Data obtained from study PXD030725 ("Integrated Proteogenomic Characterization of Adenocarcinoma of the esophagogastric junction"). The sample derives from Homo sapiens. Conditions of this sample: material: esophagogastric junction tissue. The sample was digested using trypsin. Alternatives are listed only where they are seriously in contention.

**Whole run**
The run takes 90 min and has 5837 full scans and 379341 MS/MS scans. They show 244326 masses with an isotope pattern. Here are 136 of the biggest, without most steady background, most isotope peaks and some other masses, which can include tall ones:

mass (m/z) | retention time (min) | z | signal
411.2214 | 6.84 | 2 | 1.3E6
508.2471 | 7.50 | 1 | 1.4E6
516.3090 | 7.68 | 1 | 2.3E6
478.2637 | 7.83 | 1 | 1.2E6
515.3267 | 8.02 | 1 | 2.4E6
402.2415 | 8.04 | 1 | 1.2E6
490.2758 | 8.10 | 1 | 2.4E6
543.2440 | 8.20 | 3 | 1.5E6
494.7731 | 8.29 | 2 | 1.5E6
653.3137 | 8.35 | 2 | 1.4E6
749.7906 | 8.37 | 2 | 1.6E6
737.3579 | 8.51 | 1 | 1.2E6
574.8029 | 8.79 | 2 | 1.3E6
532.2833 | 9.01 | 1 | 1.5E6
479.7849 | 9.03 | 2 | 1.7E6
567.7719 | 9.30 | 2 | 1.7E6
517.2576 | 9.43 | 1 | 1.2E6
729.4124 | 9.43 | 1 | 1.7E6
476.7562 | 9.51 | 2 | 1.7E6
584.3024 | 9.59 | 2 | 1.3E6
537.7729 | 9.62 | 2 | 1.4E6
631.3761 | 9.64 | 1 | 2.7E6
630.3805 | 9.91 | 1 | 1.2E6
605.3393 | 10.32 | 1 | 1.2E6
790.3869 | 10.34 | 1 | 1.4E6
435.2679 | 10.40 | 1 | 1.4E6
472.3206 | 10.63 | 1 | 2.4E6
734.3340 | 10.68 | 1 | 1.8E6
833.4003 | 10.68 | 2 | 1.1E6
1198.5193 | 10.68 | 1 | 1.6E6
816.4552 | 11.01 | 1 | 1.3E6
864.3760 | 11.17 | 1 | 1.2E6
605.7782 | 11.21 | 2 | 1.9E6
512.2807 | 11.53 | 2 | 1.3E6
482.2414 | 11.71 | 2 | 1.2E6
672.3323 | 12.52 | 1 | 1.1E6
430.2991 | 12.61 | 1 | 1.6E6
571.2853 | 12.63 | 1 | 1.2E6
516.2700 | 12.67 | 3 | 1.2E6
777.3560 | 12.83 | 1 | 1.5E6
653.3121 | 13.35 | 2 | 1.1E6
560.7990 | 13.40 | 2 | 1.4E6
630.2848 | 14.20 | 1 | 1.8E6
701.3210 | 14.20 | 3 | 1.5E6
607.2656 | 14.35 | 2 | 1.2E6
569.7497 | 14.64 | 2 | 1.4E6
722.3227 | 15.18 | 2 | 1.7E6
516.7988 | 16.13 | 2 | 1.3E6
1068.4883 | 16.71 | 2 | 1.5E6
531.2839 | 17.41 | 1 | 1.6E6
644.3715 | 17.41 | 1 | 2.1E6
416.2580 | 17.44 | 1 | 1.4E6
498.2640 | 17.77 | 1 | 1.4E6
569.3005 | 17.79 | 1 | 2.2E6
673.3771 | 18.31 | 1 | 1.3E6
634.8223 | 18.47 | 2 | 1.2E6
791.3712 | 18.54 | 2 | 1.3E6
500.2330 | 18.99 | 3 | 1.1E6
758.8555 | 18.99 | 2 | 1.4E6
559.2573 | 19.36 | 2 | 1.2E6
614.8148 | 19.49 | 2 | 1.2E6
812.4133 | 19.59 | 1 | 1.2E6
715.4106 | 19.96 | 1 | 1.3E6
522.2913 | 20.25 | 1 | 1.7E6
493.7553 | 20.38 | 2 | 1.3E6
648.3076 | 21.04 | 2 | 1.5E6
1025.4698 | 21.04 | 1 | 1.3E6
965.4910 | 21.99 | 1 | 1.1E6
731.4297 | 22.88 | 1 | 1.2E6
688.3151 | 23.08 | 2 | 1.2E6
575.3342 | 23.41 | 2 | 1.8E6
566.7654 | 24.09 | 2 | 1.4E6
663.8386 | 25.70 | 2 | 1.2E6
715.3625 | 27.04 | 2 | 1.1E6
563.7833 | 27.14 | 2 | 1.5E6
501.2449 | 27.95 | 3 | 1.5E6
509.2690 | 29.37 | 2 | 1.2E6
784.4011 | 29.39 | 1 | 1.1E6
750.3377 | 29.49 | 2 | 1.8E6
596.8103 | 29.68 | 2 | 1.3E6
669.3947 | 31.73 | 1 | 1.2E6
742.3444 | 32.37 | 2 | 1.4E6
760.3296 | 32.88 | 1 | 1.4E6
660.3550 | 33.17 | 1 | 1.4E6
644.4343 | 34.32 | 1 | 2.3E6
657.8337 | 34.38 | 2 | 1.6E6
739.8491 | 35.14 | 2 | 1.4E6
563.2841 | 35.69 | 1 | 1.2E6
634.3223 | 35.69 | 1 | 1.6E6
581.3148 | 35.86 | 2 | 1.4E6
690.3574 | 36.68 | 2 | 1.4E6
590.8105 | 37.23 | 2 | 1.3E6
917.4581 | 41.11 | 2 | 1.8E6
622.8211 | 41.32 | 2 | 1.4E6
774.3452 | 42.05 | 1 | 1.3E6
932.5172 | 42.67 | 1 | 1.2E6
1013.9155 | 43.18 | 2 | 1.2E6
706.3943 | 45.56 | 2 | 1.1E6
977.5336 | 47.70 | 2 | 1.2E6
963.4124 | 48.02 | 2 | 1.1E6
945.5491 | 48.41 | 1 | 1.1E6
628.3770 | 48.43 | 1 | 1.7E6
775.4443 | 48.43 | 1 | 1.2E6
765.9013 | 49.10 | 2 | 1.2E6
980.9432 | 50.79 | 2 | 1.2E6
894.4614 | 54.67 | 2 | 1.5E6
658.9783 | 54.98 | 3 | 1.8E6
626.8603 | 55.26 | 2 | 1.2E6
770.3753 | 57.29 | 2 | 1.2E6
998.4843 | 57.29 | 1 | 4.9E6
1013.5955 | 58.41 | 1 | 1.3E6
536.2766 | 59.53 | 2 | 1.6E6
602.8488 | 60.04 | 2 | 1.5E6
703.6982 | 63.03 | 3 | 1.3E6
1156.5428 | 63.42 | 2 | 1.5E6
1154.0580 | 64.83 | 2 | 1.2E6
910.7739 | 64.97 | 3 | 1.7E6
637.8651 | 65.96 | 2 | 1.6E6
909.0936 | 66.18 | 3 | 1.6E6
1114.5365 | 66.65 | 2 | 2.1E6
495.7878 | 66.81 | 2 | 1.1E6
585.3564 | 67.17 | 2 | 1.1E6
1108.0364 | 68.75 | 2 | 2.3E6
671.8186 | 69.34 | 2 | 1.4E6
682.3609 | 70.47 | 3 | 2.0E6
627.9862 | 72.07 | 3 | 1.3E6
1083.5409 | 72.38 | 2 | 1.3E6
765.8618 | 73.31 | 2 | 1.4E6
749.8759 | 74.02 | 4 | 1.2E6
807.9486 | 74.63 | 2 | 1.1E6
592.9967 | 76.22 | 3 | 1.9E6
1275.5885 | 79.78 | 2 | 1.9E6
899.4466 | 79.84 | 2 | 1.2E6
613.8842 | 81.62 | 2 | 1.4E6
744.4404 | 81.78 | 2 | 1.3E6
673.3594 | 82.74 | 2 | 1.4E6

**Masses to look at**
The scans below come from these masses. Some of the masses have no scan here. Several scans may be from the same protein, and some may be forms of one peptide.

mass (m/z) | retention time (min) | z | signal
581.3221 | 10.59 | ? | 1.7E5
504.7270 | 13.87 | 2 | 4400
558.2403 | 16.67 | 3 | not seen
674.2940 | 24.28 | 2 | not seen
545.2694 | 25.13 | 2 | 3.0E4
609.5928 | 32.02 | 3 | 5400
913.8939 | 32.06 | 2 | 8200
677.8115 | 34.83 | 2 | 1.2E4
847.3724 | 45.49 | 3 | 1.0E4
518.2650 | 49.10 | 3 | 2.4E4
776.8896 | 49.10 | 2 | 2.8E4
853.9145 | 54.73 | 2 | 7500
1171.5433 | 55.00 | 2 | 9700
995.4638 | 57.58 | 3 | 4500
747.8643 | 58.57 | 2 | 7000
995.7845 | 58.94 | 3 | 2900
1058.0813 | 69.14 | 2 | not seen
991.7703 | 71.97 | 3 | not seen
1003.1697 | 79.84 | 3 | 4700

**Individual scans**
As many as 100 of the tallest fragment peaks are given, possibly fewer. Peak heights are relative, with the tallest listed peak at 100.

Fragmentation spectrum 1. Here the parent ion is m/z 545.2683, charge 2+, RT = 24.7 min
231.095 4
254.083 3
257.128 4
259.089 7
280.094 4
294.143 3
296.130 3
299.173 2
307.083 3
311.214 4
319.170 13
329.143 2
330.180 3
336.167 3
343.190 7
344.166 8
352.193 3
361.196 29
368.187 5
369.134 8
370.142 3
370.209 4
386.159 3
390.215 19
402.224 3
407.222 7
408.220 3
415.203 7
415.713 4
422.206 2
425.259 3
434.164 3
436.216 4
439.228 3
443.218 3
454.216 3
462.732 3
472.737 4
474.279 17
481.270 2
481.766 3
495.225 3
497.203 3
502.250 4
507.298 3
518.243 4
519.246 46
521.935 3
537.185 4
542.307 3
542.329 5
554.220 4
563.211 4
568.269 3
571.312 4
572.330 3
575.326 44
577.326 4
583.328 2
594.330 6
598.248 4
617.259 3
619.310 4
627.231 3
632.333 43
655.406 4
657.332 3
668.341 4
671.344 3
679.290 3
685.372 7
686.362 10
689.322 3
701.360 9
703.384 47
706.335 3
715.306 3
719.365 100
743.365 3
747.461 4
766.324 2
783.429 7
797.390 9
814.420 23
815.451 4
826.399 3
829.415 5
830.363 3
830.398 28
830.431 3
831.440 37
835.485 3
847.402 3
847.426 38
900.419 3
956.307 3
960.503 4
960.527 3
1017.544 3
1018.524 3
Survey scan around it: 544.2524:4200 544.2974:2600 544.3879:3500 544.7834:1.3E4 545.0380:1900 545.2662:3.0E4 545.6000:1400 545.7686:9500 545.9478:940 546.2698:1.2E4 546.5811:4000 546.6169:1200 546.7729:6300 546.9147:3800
Ranked matches: {"EEQQTIWR": "99%"}
Protein: Macrophage mannose receptor 1 (MRC1, P22897)
Peak annotations:
y2	361.196
y3	474.279
y4	575.326
y5	703.384
y5²⁺	352.193
y6	831.440
b2	259.089
y2-NH3	344.166
y5-H2O	685.372
y5-NH3	686.362
y5-H2O²⁺	343.190
y6-NH3	814.420
y6-H2O²⁺	407.222
b3-H2O	369.134
b5-H2O	598.248
a2	231.095
Probable second peptide in the scan: AGLQSLEASGR [z=2] - y3 319.170, y5 519.246, y6 632.333, y7 719.365, y8 847.426, y9 960.503

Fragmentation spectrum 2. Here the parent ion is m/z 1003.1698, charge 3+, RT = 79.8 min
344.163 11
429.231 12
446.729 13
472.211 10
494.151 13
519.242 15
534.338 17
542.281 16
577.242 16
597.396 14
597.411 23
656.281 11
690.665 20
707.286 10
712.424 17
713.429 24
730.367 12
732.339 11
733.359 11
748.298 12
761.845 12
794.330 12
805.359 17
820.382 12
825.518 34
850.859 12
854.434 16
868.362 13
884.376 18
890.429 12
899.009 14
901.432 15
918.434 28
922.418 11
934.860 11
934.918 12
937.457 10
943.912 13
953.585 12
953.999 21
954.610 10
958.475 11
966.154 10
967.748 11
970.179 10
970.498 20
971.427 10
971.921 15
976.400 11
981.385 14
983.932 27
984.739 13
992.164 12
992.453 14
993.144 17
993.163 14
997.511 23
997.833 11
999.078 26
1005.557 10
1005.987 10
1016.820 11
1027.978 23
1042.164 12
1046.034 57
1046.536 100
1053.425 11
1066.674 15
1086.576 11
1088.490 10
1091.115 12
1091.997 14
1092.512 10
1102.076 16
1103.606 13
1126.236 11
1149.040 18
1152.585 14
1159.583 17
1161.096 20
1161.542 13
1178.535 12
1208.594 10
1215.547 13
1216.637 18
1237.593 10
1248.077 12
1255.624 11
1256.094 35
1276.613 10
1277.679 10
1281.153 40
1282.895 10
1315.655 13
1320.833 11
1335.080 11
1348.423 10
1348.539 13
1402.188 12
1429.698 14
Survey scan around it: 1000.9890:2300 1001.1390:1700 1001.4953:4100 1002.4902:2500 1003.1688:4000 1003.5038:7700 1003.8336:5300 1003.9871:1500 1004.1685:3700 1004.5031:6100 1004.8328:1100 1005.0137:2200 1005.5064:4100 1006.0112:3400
Ranked matches: {"VSSSSELDLPSGDHC[Carbamidomethyl]EAGLLQLDVPLLR": "90%"}
Protein: Unconventional myosin-XVIIIa (MYO18A, Q92614)
Peak annotations:
y5	597.411
y6	712.424
y7	825.518
y8	953.585
y9	1066.674
y20²⁺	1102.076
y21²⁺	1159.583
b6	577.242
b8	805.359
b9	918.434
b16²⁺	850.859
b19²⁺	971.427
b20²⁺	1027.978
b21²⁺	1091.997
y24-NH3²⁺	1315.655
y26-H2O²⁺	1402.188
p-NH3³⁺	997.511
b19²⁺ M+1	971.921

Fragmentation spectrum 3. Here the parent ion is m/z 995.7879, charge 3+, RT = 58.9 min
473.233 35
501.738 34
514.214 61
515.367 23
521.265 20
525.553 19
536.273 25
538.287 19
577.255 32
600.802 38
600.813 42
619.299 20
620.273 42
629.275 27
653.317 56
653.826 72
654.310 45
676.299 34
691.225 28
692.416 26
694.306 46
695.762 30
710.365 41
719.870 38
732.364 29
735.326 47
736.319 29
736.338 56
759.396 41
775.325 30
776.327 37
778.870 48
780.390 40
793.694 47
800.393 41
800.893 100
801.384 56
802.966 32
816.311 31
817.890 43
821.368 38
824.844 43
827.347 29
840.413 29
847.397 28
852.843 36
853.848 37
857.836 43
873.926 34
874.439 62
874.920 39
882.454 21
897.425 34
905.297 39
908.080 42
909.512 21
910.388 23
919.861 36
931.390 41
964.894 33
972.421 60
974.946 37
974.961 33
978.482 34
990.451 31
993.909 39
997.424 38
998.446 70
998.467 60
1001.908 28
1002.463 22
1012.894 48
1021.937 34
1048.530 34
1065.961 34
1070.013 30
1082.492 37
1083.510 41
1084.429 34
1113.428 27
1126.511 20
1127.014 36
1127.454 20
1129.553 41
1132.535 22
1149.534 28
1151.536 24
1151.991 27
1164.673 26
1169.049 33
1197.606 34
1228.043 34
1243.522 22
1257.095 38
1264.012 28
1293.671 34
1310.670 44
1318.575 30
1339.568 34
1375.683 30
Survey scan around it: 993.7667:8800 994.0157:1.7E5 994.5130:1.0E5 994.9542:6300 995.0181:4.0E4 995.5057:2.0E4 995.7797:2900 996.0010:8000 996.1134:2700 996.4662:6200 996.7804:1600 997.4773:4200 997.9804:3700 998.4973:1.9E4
Ranked matches: no reliable match

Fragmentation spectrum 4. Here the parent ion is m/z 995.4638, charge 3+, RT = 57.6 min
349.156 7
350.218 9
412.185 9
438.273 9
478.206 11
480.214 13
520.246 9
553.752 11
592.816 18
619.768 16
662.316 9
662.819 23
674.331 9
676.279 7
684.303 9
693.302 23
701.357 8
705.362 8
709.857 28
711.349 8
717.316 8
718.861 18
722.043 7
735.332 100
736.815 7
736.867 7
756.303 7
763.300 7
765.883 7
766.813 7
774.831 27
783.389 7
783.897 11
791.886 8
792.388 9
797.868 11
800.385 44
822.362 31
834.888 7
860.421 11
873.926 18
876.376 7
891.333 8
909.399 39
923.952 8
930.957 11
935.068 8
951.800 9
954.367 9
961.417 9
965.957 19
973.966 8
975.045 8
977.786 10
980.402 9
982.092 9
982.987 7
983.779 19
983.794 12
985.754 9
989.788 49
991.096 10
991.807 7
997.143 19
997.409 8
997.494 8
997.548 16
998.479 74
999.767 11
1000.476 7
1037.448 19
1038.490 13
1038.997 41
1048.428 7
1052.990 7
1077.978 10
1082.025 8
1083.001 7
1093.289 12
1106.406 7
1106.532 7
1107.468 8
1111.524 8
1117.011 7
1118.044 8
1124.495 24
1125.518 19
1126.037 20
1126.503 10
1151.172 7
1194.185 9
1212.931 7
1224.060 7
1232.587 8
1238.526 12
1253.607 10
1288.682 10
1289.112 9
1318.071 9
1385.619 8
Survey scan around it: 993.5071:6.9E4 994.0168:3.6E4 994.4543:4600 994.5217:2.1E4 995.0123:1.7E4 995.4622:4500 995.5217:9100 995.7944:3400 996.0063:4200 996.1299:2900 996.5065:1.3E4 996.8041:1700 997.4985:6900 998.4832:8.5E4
Ranked matches: {"VHLPQEGAFENTLYFNSQSSPGTSDMK": "90%"}
Protein: Macrophage mannose receptor 1 (MRC1, P22897)
Peak annotations:
y4	480.214
y7	735.332
y8	822.362
y9	909.399
y10	1037.448
y11	1124.495
y12	1238.526
y12²⁺	619.768
y13	1385.619
y13²⁺	693.302
y14²⁺	774.831
y24²⁺	1318.071
b3	350.218
b12²⁺	662.316
b13²⁺	718.861
b14²⁺	800.385
b15²⁺	873.926
b16²⁺	930.957
b18²⁺	1038.490
b19²⁺	1082.025
b20²⁺	1125.518
y7-H2O	717.316
y11-NH3	1107.468
y13-H2O²⁺	684.303
b13-H2O²⁺	709.857
b14-NH3²⁺	791.886
b17-NH3²⁺	965.957
b20-NH3²⁺	1117.011
p-NH3³⁺	989.788
int PQEG	412.185
b14-NH3²⁺ M+1	792.388

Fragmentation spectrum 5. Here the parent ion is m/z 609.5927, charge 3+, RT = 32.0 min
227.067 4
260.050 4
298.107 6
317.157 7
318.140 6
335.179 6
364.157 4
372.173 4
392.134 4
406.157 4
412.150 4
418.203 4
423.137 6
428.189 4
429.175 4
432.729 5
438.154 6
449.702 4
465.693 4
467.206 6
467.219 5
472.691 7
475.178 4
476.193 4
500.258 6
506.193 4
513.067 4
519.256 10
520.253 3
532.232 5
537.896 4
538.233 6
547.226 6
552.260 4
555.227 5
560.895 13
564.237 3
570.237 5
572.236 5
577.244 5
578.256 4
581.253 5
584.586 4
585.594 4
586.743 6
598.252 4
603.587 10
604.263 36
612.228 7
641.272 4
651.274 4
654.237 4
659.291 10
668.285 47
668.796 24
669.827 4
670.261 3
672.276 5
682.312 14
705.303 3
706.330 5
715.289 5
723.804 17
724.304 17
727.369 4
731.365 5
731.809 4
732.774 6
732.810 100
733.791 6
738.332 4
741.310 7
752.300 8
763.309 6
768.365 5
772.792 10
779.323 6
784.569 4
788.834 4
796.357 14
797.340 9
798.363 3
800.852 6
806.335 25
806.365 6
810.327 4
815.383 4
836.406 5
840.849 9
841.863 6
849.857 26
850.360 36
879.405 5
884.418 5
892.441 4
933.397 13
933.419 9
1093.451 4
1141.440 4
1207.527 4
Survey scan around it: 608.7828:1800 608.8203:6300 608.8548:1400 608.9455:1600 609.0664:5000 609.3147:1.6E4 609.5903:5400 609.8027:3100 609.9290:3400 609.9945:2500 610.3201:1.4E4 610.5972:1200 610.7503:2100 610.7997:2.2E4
Ranked matches: {"GASFEELC[Carbamidomethyl]HNYTQDR": "99%"}
Protein: Unconventional myosin-XVIIIa (MYO18A, Q92614)
Peak annotations:
y3	418.203
y4	519.256
y5	682.312
y6	796.357
y7	933.419
y7²⁺	467.206
y8	1093.451
y8²⁺	547.226
y10²⁺	668.285
y11²⁺	732.810
y12²⁺	806.335
y12³⁺	537.896
y13²⁺	849.857
b12²⁺	705.303
y6-NH3	779.323
y8-H2O²⁺	538.233
y10-H2O²⁺	659.291
y11-H2O²⁺	723.804
y11-NH3²⁺	724.304
y12-H2O²⁺	797.340
y13-H2O²⁺	840.849
b10-H2O²⁺	564.237
p-H2O³⁺	603.587
int EEL	372.173
int FEE	406.157
y13²⁺ M+1	850.360

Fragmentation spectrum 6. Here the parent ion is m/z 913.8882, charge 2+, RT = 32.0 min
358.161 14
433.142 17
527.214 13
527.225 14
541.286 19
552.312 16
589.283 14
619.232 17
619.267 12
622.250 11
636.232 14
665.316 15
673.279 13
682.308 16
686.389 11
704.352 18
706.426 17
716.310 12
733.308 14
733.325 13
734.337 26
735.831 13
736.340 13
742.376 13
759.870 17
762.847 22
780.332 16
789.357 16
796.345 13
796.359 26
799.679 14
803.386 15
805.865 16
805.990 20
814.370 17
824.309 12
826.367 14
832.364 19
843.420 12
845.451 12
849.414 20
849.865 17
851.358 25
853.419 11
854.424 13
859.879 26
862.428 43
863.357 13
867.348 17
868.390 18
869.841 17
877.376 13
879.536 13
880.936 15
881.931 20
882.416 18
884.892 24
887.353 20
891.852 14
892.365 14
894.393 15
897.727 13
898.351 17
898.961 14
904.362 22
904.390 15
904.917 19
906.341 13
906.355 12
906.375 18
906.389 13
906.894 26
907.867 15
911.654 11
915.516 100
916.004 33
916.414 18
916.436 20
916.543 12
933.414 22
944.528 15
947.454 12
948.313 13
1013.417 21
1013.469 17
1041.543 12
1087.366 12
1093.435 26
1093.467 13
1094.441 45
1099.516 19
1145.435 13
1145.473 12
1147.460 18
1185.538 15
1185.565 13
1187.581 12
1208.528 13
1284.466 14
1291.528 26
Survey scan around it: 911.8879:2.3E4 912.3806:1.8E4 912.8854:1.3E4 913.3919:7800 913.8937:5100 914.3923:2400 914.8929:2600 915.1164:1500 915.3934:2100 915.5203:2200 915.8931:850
The same neutral mass as scan 5, in a different charge state and at about the same time. Shared peaks include scan 5's y5, y6, y7, y8 and y13²⁺.
Ranked matches: {"GASFEELC[Carbamidomethyl]HNYTQDR": "90%"}
Protein: Unconventional myosin-XVIIIa (MYO18A, Q92614)
Peak annotations:
y5	682.308
y6	796.359
y7	933.414
y8	1093.435
y13²⁺	849.865
b7	734.337
b10	1145.473
b9-H2O	1013.417
b11-NH3	1291.528

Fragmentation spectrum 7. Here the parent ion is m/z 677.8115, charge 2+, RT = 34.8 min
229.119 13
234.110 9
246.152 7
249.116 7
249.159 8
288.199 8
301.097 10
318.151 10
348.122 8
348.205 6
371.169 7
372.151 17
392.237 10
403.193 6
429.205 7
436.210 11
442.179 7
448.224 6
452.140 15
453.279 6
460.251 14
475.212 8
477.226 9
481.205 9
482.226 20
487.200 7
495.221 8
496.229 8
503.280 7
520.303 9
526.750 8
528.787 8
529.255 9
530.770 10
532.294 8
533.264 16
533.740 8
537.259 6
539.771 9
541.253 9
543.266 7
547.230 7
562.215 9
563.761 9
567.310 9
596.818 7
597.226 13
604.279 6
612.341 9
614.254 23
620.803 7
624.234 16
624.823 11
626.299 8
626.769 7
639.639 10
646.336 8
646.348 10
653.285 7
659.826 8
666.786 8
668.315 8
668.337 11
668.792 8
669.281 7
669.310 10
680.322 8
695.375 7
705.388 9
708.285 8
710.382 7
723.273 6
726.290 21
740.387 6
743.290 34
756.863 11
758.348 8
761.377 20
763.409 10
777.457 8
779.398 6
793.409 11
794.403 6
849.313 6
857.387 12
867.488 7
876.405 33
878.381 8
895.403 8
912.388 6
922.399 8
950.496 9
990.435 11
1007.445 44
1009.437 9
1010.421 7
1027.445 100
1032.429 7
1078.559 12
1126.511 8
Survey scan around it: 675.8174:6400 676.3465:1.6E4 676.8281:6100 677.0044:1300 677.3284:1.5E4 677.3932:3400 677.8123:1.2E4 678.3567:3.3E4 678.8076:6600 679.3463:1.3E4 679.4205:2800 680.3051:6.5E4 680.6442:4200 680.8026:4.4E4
Ranked matches: {"DLVGNIEQNEHS": "75%"}
Protein: Macrophage mannose receptor 1 (MRC1, P22897), if the peptide is right
Peak annotations:
y3	372.151
y5	614.254
y6	743.290
y9	1027.445
y10	1126.511
y10²⁺	563.761
b2	229.119
b6	612.341
y5-NH3	597.226
y9-H2O	1009.437
y9-NH3	1010.421
b5-NH3	482.226

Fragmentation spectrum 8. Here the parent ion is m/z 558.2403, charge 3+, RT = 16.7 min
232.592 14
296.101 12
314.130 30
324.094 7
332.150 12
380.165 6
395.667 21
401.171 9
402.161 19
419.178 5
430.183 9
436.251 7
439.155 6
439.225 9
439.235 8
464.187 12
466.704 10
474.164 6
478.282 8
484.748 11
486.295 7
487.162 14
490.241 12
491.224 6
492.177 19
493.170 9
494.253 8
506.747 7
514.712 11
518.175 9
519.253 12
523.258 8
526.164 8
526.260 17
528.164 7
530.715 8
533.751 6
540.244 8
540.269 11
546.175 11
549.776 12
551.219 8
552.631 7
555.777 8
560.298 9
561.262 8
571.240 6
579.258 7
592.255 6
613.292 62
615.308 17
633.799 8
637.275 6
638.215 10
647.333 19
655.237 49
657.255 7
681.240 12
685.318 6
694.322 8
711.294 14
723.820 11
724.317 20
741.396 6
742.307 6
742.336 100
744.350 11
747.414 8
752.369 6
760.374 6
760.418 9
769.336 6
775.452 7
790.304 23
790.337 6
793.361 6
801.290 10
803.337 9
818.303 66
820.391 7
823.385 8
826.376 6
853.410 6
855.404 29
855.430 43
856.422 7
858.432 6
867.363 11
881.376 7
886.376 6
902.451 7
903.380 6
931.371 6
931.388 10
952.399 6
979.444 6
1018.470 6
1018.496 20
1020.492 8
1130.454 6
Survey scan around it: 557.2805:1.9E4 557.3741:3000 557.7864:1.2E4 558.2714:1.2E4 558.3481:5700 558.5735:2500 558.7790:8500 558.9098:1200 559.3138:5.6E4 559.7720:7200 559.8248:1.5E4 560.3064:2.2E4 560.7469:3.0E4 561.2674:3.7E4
Ranked matches: {"HGHC[Carbamidomethyl]YYIESSYTR": "99%"}
Protein: Macrophage mannose receptor 1 (MRC1, P22897)
Peak annotations:
y3	439.235
y4	526.260
y5	613.292
y6	742.336
y7	855.430
y8	1018.496
b3	332.150
b4	492.177
b5	655.237
b6	818.303
b7	931.388
b8²⁺	530.715
y6-H2O	724.317
b3-H2O	314.130
b4-H2O	474.164
a6	790.304
int C[Carbamidomethyl]YY	487.162

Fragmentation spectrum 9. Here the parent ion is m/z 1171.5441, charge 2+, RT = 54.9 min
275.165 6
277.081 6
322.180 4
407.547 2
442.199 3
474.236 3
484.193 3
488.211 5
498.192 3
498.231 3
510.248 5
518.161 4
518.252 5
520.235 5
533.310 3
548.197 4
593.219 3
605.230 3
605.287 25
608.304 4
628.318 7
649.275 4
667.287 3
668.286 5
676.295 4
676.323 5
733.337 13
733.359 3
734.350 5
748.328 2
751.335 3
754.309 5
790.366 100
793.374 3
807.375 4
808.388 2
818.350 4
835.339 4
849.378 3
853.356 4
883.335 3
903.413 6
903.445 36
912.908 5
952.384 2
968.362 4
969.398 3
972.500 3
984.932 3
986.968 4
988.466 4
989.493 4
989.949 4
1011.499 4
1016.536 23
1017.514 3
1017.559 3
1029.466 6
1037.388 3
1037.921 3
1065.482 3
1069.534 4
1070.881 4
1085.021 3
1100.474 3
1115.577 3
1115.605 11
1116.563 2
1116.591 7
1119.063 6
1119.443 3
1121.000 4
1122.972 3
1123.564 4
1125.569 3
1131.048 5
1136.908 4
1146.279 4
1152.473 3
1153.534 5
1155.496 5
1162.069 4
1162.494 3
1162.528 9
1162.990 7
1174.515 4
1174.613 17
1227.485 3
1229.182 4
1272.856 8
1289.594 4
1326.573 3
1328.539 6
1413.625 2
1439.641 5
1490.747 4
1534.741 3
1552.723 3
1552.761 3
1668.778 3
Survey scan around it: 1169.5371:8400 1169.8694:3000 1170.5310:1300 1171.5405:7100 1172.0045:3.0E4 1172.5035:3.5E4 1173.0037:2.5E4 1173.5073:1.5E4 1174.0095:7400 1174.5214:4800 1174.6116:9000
Ranked matches: {"SSLSYEDADC[Carbamidomethyl]VVIIGGASNEAGK": "90%"}
Protein: Macrophage mannose receptor 1 (MRC1, P22897)
Peak annotations:
y5	518.252
y6	605.287
y7	676.323
y8	733.337
y9	790.366
y10	903.445
y11	1016.536
y12	1115.605
b6	667.287
b8	853.356
b11	1227.485
b12	1326.573
b13	1439.641
b14	1552.723
b5-H2O	520.235
b6-H2O	649.275
b8-H2O	835.339
p-H2O²⁺	1162.528

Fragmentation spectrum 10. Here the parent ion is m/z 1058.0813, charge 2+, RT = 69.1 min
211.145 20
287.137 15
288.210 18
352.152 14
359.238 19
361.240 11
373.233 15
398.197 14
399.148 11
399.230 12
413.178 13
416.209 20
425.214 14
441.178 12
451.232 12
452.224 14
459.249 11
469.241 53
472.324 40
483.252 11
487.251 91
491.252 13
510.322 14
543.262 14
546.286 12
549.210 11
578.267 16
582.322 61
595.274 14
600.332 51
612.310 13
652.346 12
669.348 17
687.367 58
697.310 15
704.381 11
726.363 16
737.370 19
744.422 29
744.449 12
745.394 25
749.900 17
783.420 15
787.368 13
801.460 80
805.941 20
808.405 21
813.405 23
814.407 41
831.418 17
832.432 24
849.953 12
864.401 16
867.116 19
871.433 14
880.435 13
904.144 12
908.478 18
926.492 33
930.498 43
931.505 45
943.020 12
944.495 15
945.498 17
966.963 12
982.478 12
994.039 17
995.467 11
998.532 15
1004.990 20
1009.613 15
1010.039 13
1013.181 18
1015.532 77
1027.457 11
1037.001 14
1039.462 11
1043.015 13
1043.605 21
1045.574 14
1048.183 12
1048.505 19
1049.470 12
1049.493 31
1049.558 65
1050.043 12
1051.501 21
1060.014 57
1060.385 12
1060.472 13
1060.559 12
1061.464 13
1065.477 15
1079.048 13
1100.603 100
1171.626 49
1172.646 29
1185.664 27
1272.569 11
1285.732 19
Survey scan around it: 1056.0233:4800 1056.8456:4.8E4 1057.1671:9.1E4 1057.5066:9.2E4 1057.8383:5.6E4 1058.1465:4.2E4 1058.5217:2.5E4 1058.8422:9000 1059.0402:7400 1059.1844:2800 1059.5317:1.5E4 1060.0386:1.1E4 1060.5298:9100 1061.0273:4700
Ranked matches: {"AGSATVLSGSIAGLEGGSQLALR": "99%"}
Protein: Unconventional myosin-XVIIIa (MYO18A, Q92614)
Peak annotations:
y3	359.238
y4	472.324
y7	744.449
y8	801.460
y9	930.498
y10	1043.605
y11	1100.603
y12	1171.626
y21²⁺	994.039
b4	287.137
b6	487.251
b7	600.332
b8	687.367
b10	831.418
b11	944.495
b12	1015.532
b14	1185.664
y16-NH3²⁺	749.900
y17-H2O²⁺	805.941
b6-H2O	469.241
b7-H2O	582.322
b8-H2O	669.348
b10-H2O	813.405
b11-H2O	926.492
p-NH3²⁺	1049.558
y9 M+1	931.505
b11 M+1	945.498

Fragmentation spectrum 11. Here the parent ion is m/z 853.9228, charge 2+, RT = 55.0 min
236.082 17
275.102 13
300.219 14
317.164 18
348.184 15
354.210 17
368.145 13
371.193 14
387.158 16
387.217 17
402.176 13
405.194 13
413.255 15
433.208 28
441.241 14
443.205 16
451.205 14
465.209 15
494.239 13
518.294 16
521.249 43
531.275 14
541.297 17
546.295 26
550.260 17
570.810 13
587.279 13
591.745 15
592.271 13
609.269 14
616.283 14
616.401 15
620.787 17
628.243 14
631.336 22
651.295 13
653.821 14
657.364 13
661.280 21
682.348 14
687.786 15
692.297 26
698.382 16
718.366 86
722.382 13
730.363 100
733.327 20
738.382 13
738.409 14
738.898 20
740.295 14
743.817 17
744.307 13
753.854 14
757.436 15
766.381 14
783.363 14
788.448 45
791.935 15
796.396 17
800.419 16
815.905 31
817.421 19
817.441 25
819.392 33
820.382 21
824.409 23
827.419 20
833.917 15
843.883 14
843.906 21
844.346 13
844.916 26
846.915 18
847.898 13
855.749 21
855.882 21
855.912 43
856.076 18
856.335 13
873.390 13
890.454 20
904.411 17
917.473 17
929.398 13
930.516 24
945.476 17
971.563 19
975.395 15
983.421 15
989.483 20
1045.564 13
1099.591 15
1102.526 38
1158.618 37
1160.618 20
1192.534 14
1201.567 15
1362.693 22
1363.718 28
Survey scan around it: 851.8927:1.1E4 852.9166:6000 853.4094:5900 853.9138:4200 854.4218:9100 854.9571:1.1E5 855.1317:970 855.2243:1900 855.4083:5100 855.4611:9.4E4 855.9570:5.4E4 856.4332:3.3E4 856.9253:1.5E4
Ranked matches: {"AC[Carbamidomethyl]IGFGGNLVSIQNEK": "99%"}
Protein: Macrophage mannose receptor 1 (MRC1, P22897)
Peak annotations:
y5	631.336
y6	718.366
y7	817.441
y8	930.516
y11	1158.618
y13	1362.693
y14²⁺	738.409
b4	402.176
b10	989.483
y7-NH3	800.419
y11-H2O²⁺	570.810
b9-NH3	873.390
a3	317.164
p-H2O²⁺	844.916

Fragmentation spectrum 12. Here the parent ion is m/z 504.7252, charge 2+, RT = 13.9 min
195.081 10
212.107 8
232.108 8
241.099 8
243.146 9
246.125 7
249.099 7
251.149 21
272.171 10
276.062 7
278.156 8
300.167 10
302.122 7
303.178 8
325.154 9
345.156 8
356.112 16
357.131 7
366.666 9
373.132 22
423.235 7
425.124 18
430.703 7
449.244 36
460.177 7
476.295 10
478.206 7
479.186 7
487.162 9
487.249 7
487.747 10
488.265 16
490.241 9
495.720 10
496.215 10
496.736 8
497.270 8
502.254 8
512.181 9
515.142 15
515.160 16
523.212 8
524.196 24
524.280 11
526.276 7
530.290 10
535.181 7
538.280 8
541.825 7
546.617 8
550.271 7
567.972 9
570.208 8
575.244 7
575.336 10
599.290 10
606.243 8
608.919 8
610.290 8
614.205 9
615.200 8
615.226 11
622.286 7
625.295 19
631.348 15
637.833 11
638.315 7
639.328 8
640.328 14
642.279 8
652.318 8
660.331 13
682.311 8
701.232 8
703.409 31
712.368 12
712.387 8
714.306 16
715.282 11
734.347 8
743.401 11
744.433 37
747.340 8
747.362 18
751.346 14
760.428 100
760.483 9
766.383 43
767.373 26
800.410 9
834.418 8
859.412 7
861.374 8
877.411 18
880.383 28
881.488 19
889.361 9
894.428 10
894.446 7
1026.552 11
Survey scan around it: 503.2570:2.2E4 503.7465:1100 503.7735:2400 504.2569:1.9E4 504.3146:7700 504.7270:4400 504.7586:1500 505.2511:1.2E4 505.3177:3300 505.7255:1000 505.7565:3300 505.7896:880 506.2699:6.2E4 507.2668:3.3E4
Ranked matches: {"QEDC[Carbamidomethyl]VVMK": "90%"}
Protein: Macrophage mannose receptor 1 (MRC1, P22897)
Peak annotations:
y2	278.156
y4	476.295
y6	751.346
y7	880.383
b3	373.132
b3-NH3	356.112
b4-H2O	515.160
b5-NH3	615.200
p-H2O²⁺	495.720
p-NH3²⁺	496.215

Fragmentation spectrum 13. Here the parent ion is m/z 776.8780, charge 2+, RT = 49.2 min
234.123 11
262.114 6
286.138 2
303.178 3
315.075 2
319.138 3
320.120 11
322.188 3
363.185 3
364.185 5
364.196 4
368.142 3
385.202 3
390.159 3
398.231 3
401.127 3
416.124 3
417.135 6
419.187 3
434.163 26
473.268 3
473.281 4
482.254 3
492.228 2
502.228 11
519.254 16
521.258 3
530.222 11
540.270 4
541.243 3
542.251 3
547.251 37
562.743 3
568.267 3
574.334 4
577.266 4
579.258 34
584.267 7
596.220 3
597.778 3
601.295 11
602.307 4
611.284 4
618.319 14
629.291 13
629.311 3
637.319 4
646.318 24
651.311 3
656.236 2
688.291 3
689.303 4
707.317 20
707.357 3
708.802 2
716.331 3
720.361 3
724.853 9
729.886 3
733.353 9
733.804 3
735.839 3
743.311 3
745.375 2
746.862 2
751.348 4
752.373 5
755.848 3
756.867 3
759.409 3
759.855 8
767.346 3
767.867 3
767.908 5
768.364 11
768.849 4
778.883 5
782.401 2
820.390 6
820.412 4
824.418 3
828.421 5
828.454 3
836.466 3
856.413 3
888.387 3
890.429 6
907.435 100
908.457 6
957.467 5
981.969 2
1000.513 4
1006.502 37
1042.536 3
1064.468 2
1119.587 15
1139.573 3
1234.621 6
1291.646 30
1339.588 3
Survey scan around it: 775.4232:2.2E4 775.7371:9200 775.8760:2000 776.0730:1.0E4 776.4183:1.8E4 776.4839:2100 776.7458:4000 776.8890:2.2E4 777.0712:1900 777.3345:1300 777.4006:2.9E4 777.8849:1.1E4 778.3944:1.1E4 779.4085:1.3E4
Ranked matches: {"NFGDLVSIQSESEK": "99%"}
Protein: Macrophage mannose receptor 1 (MRC1, P22897)
Peak annotations:
y3	363.185
y4	492.228
y5	579.258
y6	707.317
y7	820.412
y8	907.435
y9	1006.502
y10	1119.587
y11	1234.621
y12	1291.646
b2	262.114
b3	319.138
b4	434.163
b5	547.251
b6	646.318
b7	733.353
y6-H2O	689.303
y12-H2O²⁺	637.319
b4-NH3	417.135
b5-NH3	530.222
b6-NH3	629.291
b7-NH3	716.331
b8-H2O	828.421
b9-NH3	957.467
a2	234.123
a5	519.254
a6	618.319
p-H2O²⁺	767.867
p-NH3²⁺	768.364
int GDL	286.138

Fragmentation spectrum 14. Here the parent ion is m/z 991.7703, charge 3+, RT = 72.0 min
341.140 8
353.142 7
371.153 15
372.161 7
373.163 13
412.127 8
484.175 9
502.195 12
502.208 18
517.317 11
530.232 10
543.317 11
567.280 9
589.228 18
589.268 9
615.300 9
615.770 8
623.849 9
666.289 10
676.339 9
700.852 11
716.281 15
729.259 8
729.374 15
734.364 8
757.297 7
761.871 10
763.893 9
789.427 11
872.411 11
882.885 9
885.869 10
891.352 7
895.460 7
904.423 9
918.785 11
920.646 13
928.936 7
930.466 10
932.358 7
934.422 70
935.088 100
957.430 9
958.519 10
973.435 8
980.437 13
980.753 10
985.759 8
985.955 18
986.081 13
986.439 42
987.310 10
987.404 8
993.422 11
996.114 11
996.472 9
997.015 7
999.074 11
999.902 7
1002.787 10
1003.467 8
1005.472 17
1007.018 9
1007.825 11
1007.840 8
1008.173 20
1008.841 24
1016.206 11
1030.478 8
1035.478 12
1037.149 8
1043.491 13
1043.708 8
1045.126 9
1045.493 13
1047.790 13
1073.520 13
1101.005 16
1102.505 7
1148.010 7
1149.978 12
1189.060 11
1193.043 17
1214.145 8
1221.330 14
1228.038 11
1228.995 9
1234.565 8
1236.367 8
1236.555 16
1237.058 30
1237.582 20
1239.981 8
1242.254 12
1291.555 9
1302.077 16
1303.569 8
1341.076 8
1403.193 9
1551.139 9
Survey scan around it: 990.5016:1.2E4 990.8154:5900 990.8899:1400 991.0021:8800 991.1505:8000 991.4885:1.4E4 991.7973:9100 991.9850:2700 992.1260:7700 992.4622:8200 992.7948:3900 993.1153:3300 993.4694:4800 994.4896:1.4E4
Ranked matches: {"GDPTMSWNDINC[Carbamidomethyl]EHLNNWIC[Carbamidomethyl]QIQK": "90%"}
Protein: Macrophage mannose receptor 1 (MRC1, P22897)
Peak annotations:
y5	676.339
y6	789.427
y14²⁺	928.936
y18²⁺	1193.043
y19²⁺	1236.555
y20²⁺	1302.077
y22³⁺	934.422
b4	371.153
b5	502.195
b6	589.228
b15²⁺	885.869
b17²⁺	999.902
y19-NH3²⁺	1228.038
b4-H2O	353.142
b7-H2O	757.297
b22-H2O²⁺	1341.076
p-H2O³⁺	985.759
y19²⁺ M+1	1237.058

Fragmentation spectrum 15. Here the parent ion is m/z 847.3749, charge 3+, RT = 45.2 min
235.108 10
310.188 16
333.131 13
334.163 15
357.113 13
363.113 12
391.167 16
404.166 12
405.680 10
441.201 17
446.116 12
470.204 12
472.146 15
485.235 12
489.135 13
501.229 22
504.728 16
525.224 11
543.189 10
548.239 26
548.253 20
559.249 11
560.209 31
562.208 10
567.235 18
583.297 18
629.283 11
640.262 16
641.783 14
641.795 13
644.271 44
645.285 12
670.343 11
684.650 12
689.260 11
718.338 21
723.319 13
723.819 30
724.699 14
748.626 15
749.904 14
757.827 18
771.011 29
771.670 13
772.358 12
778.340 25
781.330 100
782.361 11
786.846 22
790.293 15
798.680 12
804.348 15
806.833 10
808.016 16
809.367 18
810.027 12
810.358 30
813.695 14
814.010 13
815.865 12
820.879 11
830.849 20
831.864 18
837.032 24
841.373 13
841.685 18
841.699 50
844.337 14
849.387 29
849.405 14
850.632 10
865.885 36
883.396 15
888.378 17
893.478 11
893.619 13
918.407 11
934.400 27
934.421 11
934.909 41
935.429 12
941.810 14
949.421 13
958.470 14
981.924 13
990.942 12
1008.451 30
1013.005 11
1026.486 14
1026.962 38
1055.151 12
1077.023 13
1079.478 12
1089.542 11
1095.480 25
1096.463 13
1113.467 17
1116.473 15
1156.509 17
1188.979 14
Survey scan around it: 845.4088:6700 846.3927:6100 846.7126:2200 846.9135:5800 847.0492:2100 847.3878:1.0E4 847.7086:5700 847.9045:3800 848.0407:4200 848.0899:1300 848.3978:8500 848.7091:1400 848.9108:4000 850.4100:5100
Ranked matches: {"NDC[Carbamidomethyl]VALHASSGFWSNIHC[Carbamidomethyl]SSYK": "90%"}
Protein: Macrophage mannose receptor 1 (MRC1, P22897)
Peak annotations:
y5	644.271
y6	781.330
y6²⁺	391.167
y8	1008.451
y8²⁺	504.728
y9	1095.480
y9²⁺	548.253
y13²⁺	786.846
y15²⁺	865.885
y16²⁺	934.421
y17²⁺	990.942
y18²⁺	1026.486
b5	560.209
b7	810.358
b7²⁺	405.680
b8²⁺	441.201
b13²⁺	723.319
y13-NH3²⁺	778.340
b4-NH3	472.146
b5-NH3	543.189
b11-NH3²⁺	548.239
b14-H2O²⁺	757.827
b21-NH3²⁺	1188.979
a7	782.361
p-H2O³⁺	841.373
p-NH3³⁺	841.699
int NIHC[Carbamidomethyl]	525.224

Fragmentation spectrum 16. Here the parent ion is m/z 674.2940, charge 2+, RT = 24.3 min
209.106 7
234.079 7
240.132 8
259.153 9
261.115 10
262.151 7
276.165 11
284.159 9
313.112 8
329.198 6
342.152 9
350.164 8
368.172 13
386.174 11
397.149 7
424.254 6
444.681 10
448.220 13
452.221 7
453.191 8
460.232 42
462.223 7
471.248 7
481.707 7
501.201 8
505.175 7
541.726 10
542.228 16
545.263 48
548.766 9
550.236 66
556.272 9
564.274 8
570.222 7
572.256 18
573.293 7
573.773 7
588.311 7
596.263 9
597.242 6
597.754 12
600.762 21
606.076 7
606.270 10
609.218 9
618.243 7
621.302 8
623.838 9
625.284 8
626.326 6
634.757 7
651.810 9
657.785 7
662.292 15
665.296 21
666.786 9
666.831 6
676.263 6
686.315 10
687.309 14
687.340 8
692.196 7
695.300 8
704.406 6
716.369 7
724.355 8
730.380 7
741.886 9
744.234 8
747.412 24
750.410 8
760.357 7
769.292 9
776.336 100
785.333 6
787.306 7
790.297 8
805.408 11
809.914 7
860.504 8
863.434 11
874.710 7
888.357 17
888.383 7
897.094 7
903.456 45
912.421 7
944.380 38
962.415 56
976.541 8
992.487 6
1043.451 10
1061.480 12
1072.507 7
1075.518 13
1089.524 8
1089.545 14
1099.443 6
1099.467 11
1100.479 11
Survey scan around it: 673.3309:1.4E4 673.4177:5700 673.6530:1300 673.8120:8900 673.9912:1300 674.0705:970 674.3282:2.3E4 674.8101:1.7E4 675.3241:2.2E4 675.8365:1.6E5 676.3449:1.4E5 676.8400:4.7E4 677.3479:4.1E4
Ranked matches: {"FTHWNSDMPGR": "99%"}
Protein: Macrophage mannose receptor 1 (MRC1, P22897)
Peak annotations:
y3	329.198
y4	460.232
y6	662.292
y7	776.336
y8	962.415
y8²⁺	481.707
y9	1099.467
y9²⁺	550.236
y10²⁺	600.762
b4	572.256
b5	686.315
b7	888.357
b7²⁺	444.681
y9-NH3²⁺	541.726
b3-H2O	368.172
b8-H2O²⁺	501.201
b9-NH3	1099.443
p-H2O²⁺	665.296
y9 M+1	1100.479

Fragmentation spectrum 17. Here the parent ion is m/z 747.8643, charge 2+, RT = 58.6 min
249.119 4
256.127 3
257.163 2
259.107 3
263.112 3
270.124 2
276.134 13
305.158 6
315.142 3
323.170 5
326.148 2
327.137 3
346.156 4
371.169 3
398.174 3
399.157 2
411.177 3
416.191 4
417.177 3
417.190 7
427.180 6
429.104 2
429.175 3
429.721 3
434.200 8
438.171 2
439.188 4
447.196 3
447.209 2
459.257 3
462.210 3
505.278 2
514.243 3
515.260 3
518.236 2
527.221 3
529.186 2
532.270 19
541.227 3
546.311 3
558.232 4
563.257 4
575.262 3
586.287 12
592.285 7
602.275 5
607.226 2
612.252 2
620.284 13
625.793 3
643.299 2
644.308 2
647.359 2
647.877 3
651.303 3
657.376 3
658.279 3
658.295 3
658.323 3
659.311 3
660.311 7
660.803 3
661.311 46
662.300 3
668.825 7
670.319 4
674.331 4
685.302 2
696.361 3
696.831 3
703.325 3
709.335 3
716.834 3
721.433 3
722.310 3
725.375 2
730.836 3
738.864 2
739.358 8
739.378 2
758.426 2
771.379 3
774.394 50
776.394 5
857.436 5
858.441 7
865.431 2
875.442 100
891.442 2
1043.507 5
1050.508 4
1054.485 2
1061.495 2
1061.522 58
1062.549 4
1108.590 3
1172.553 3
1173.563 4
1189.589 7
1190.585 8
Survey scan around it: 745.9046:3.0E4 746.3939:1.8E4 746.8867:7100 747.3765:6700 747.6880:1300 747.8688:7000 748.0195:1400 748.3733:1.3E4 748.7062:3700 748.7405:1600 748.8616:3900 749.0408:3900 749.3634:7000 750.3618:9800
Ranked matches: {"GTFQWTIEEEVR": "99%"}
Protein: Macrophage mannose receptor 1 (MRC1, P22897)
Peak annotations:
y4	532.270
y5	661.311
y6	774.394
y7	875.442
y8	1061.522
y9	1189.589
y10²⁺	668.825
b4	434.200
b5	620.284
y2-NH3	257.163
y5-H2O	643.299
y7-H2O	857.436
y8-H2O	1043.507
y9-NH3	1172.553
y9-H2O²⁺	586.287
y10-NH3²⁺	660.311
b4-H2O	416.191
b4-NH3	417.177
b5-H2O	602.275
b6-H2O	703.325
a5	592.285
p-H2O²⁺	738.864
int FQ	276.134
int QW	315.142
int FQW	462.210
int TFQW	563.257
y9 M+1	1190.585

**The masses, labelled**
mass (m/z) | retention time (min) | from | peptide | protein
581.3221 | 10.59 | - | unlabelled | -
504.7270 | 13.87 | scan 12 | QEDC[Carbamidomethyl]VVMK | MRC1
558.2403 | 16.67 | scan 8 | HGHC[Carbamidomethyl]YYIESSYTR | MRC1
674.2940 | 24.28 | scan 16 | FTHWNSDMPGR | MRC1
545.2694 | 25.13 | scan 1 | EEQQTIWR | MRC1
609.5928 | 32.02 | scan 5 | GASFEELC[Carbamidomethyl]HNYTQDR | MYO18A
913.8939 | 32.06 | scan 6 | GASFEELC[Carbamidomethyl]HNYTQDR | MYO18A
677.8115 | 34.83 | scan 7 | DLVGNIEQNEHS (uncertain) | MRC1, if the peptide is right
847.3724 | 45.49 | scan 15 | NDC[Carbamidomethyl]VALHASSGFWSNIHC[Carbamidomethyl]SSYK | MRC1
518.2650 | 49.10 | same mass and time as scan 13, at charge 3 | NFGDLVSIQSESEK | MRC1
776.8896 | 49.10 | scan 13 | NFGDLVSIQSESEK | MRC1
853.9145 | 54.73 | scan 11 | AC[Carbamidomethyl]IGFGGNLVSIQNEK | MRC1
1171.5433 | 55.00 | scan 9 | SSLSYEDADC[Carbamidomethyl]VVIIGGASNEAGK | MRC1
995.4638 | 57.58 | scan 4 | VHLPQEGAFENTLYFNSQSSPGTSDMK | MRC1
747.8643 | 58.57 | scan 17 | GTFQWTIEEEVR | MRC1
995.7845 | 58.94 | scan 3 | unlabelled | -
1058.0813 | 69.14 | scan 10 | AGSATVLSGSIAGLEGGSQLALR | MYO18A
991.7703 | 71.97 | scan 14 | GDPTMSWNDINC[Carbamidomethyl]EHLNNWIC[Carbamidomethyl]QIQK | MRC1
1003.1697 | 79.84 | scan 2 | VSSSSELDLPSGDHC[Carbamidomethyl]EAGLLQLDVPLLR | MYO18A

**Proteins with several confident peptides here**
- Scans 1, 4, 8, 9, 11, 12, 13, 14, 15, 16 and 17: 11 peptides of Macrophage mannose receptor 1 (MRC1, P22897). These scans cover residues 460-467, 574-596, 694-701, 758-781, 831-844, 976-991, 1043-1065, 1242-1254, 1330-1351 and 1416-1442 of its 1456 residues. Scan 7 may belong here too.
- Scans 2, 5, 6 and 10: 3 peptides of Unconventional myosin-XVIIIa (MYO18A, Q92614). These scans cover residues 804-818, 978-1000 and 1066-1093 of its 2054 residues.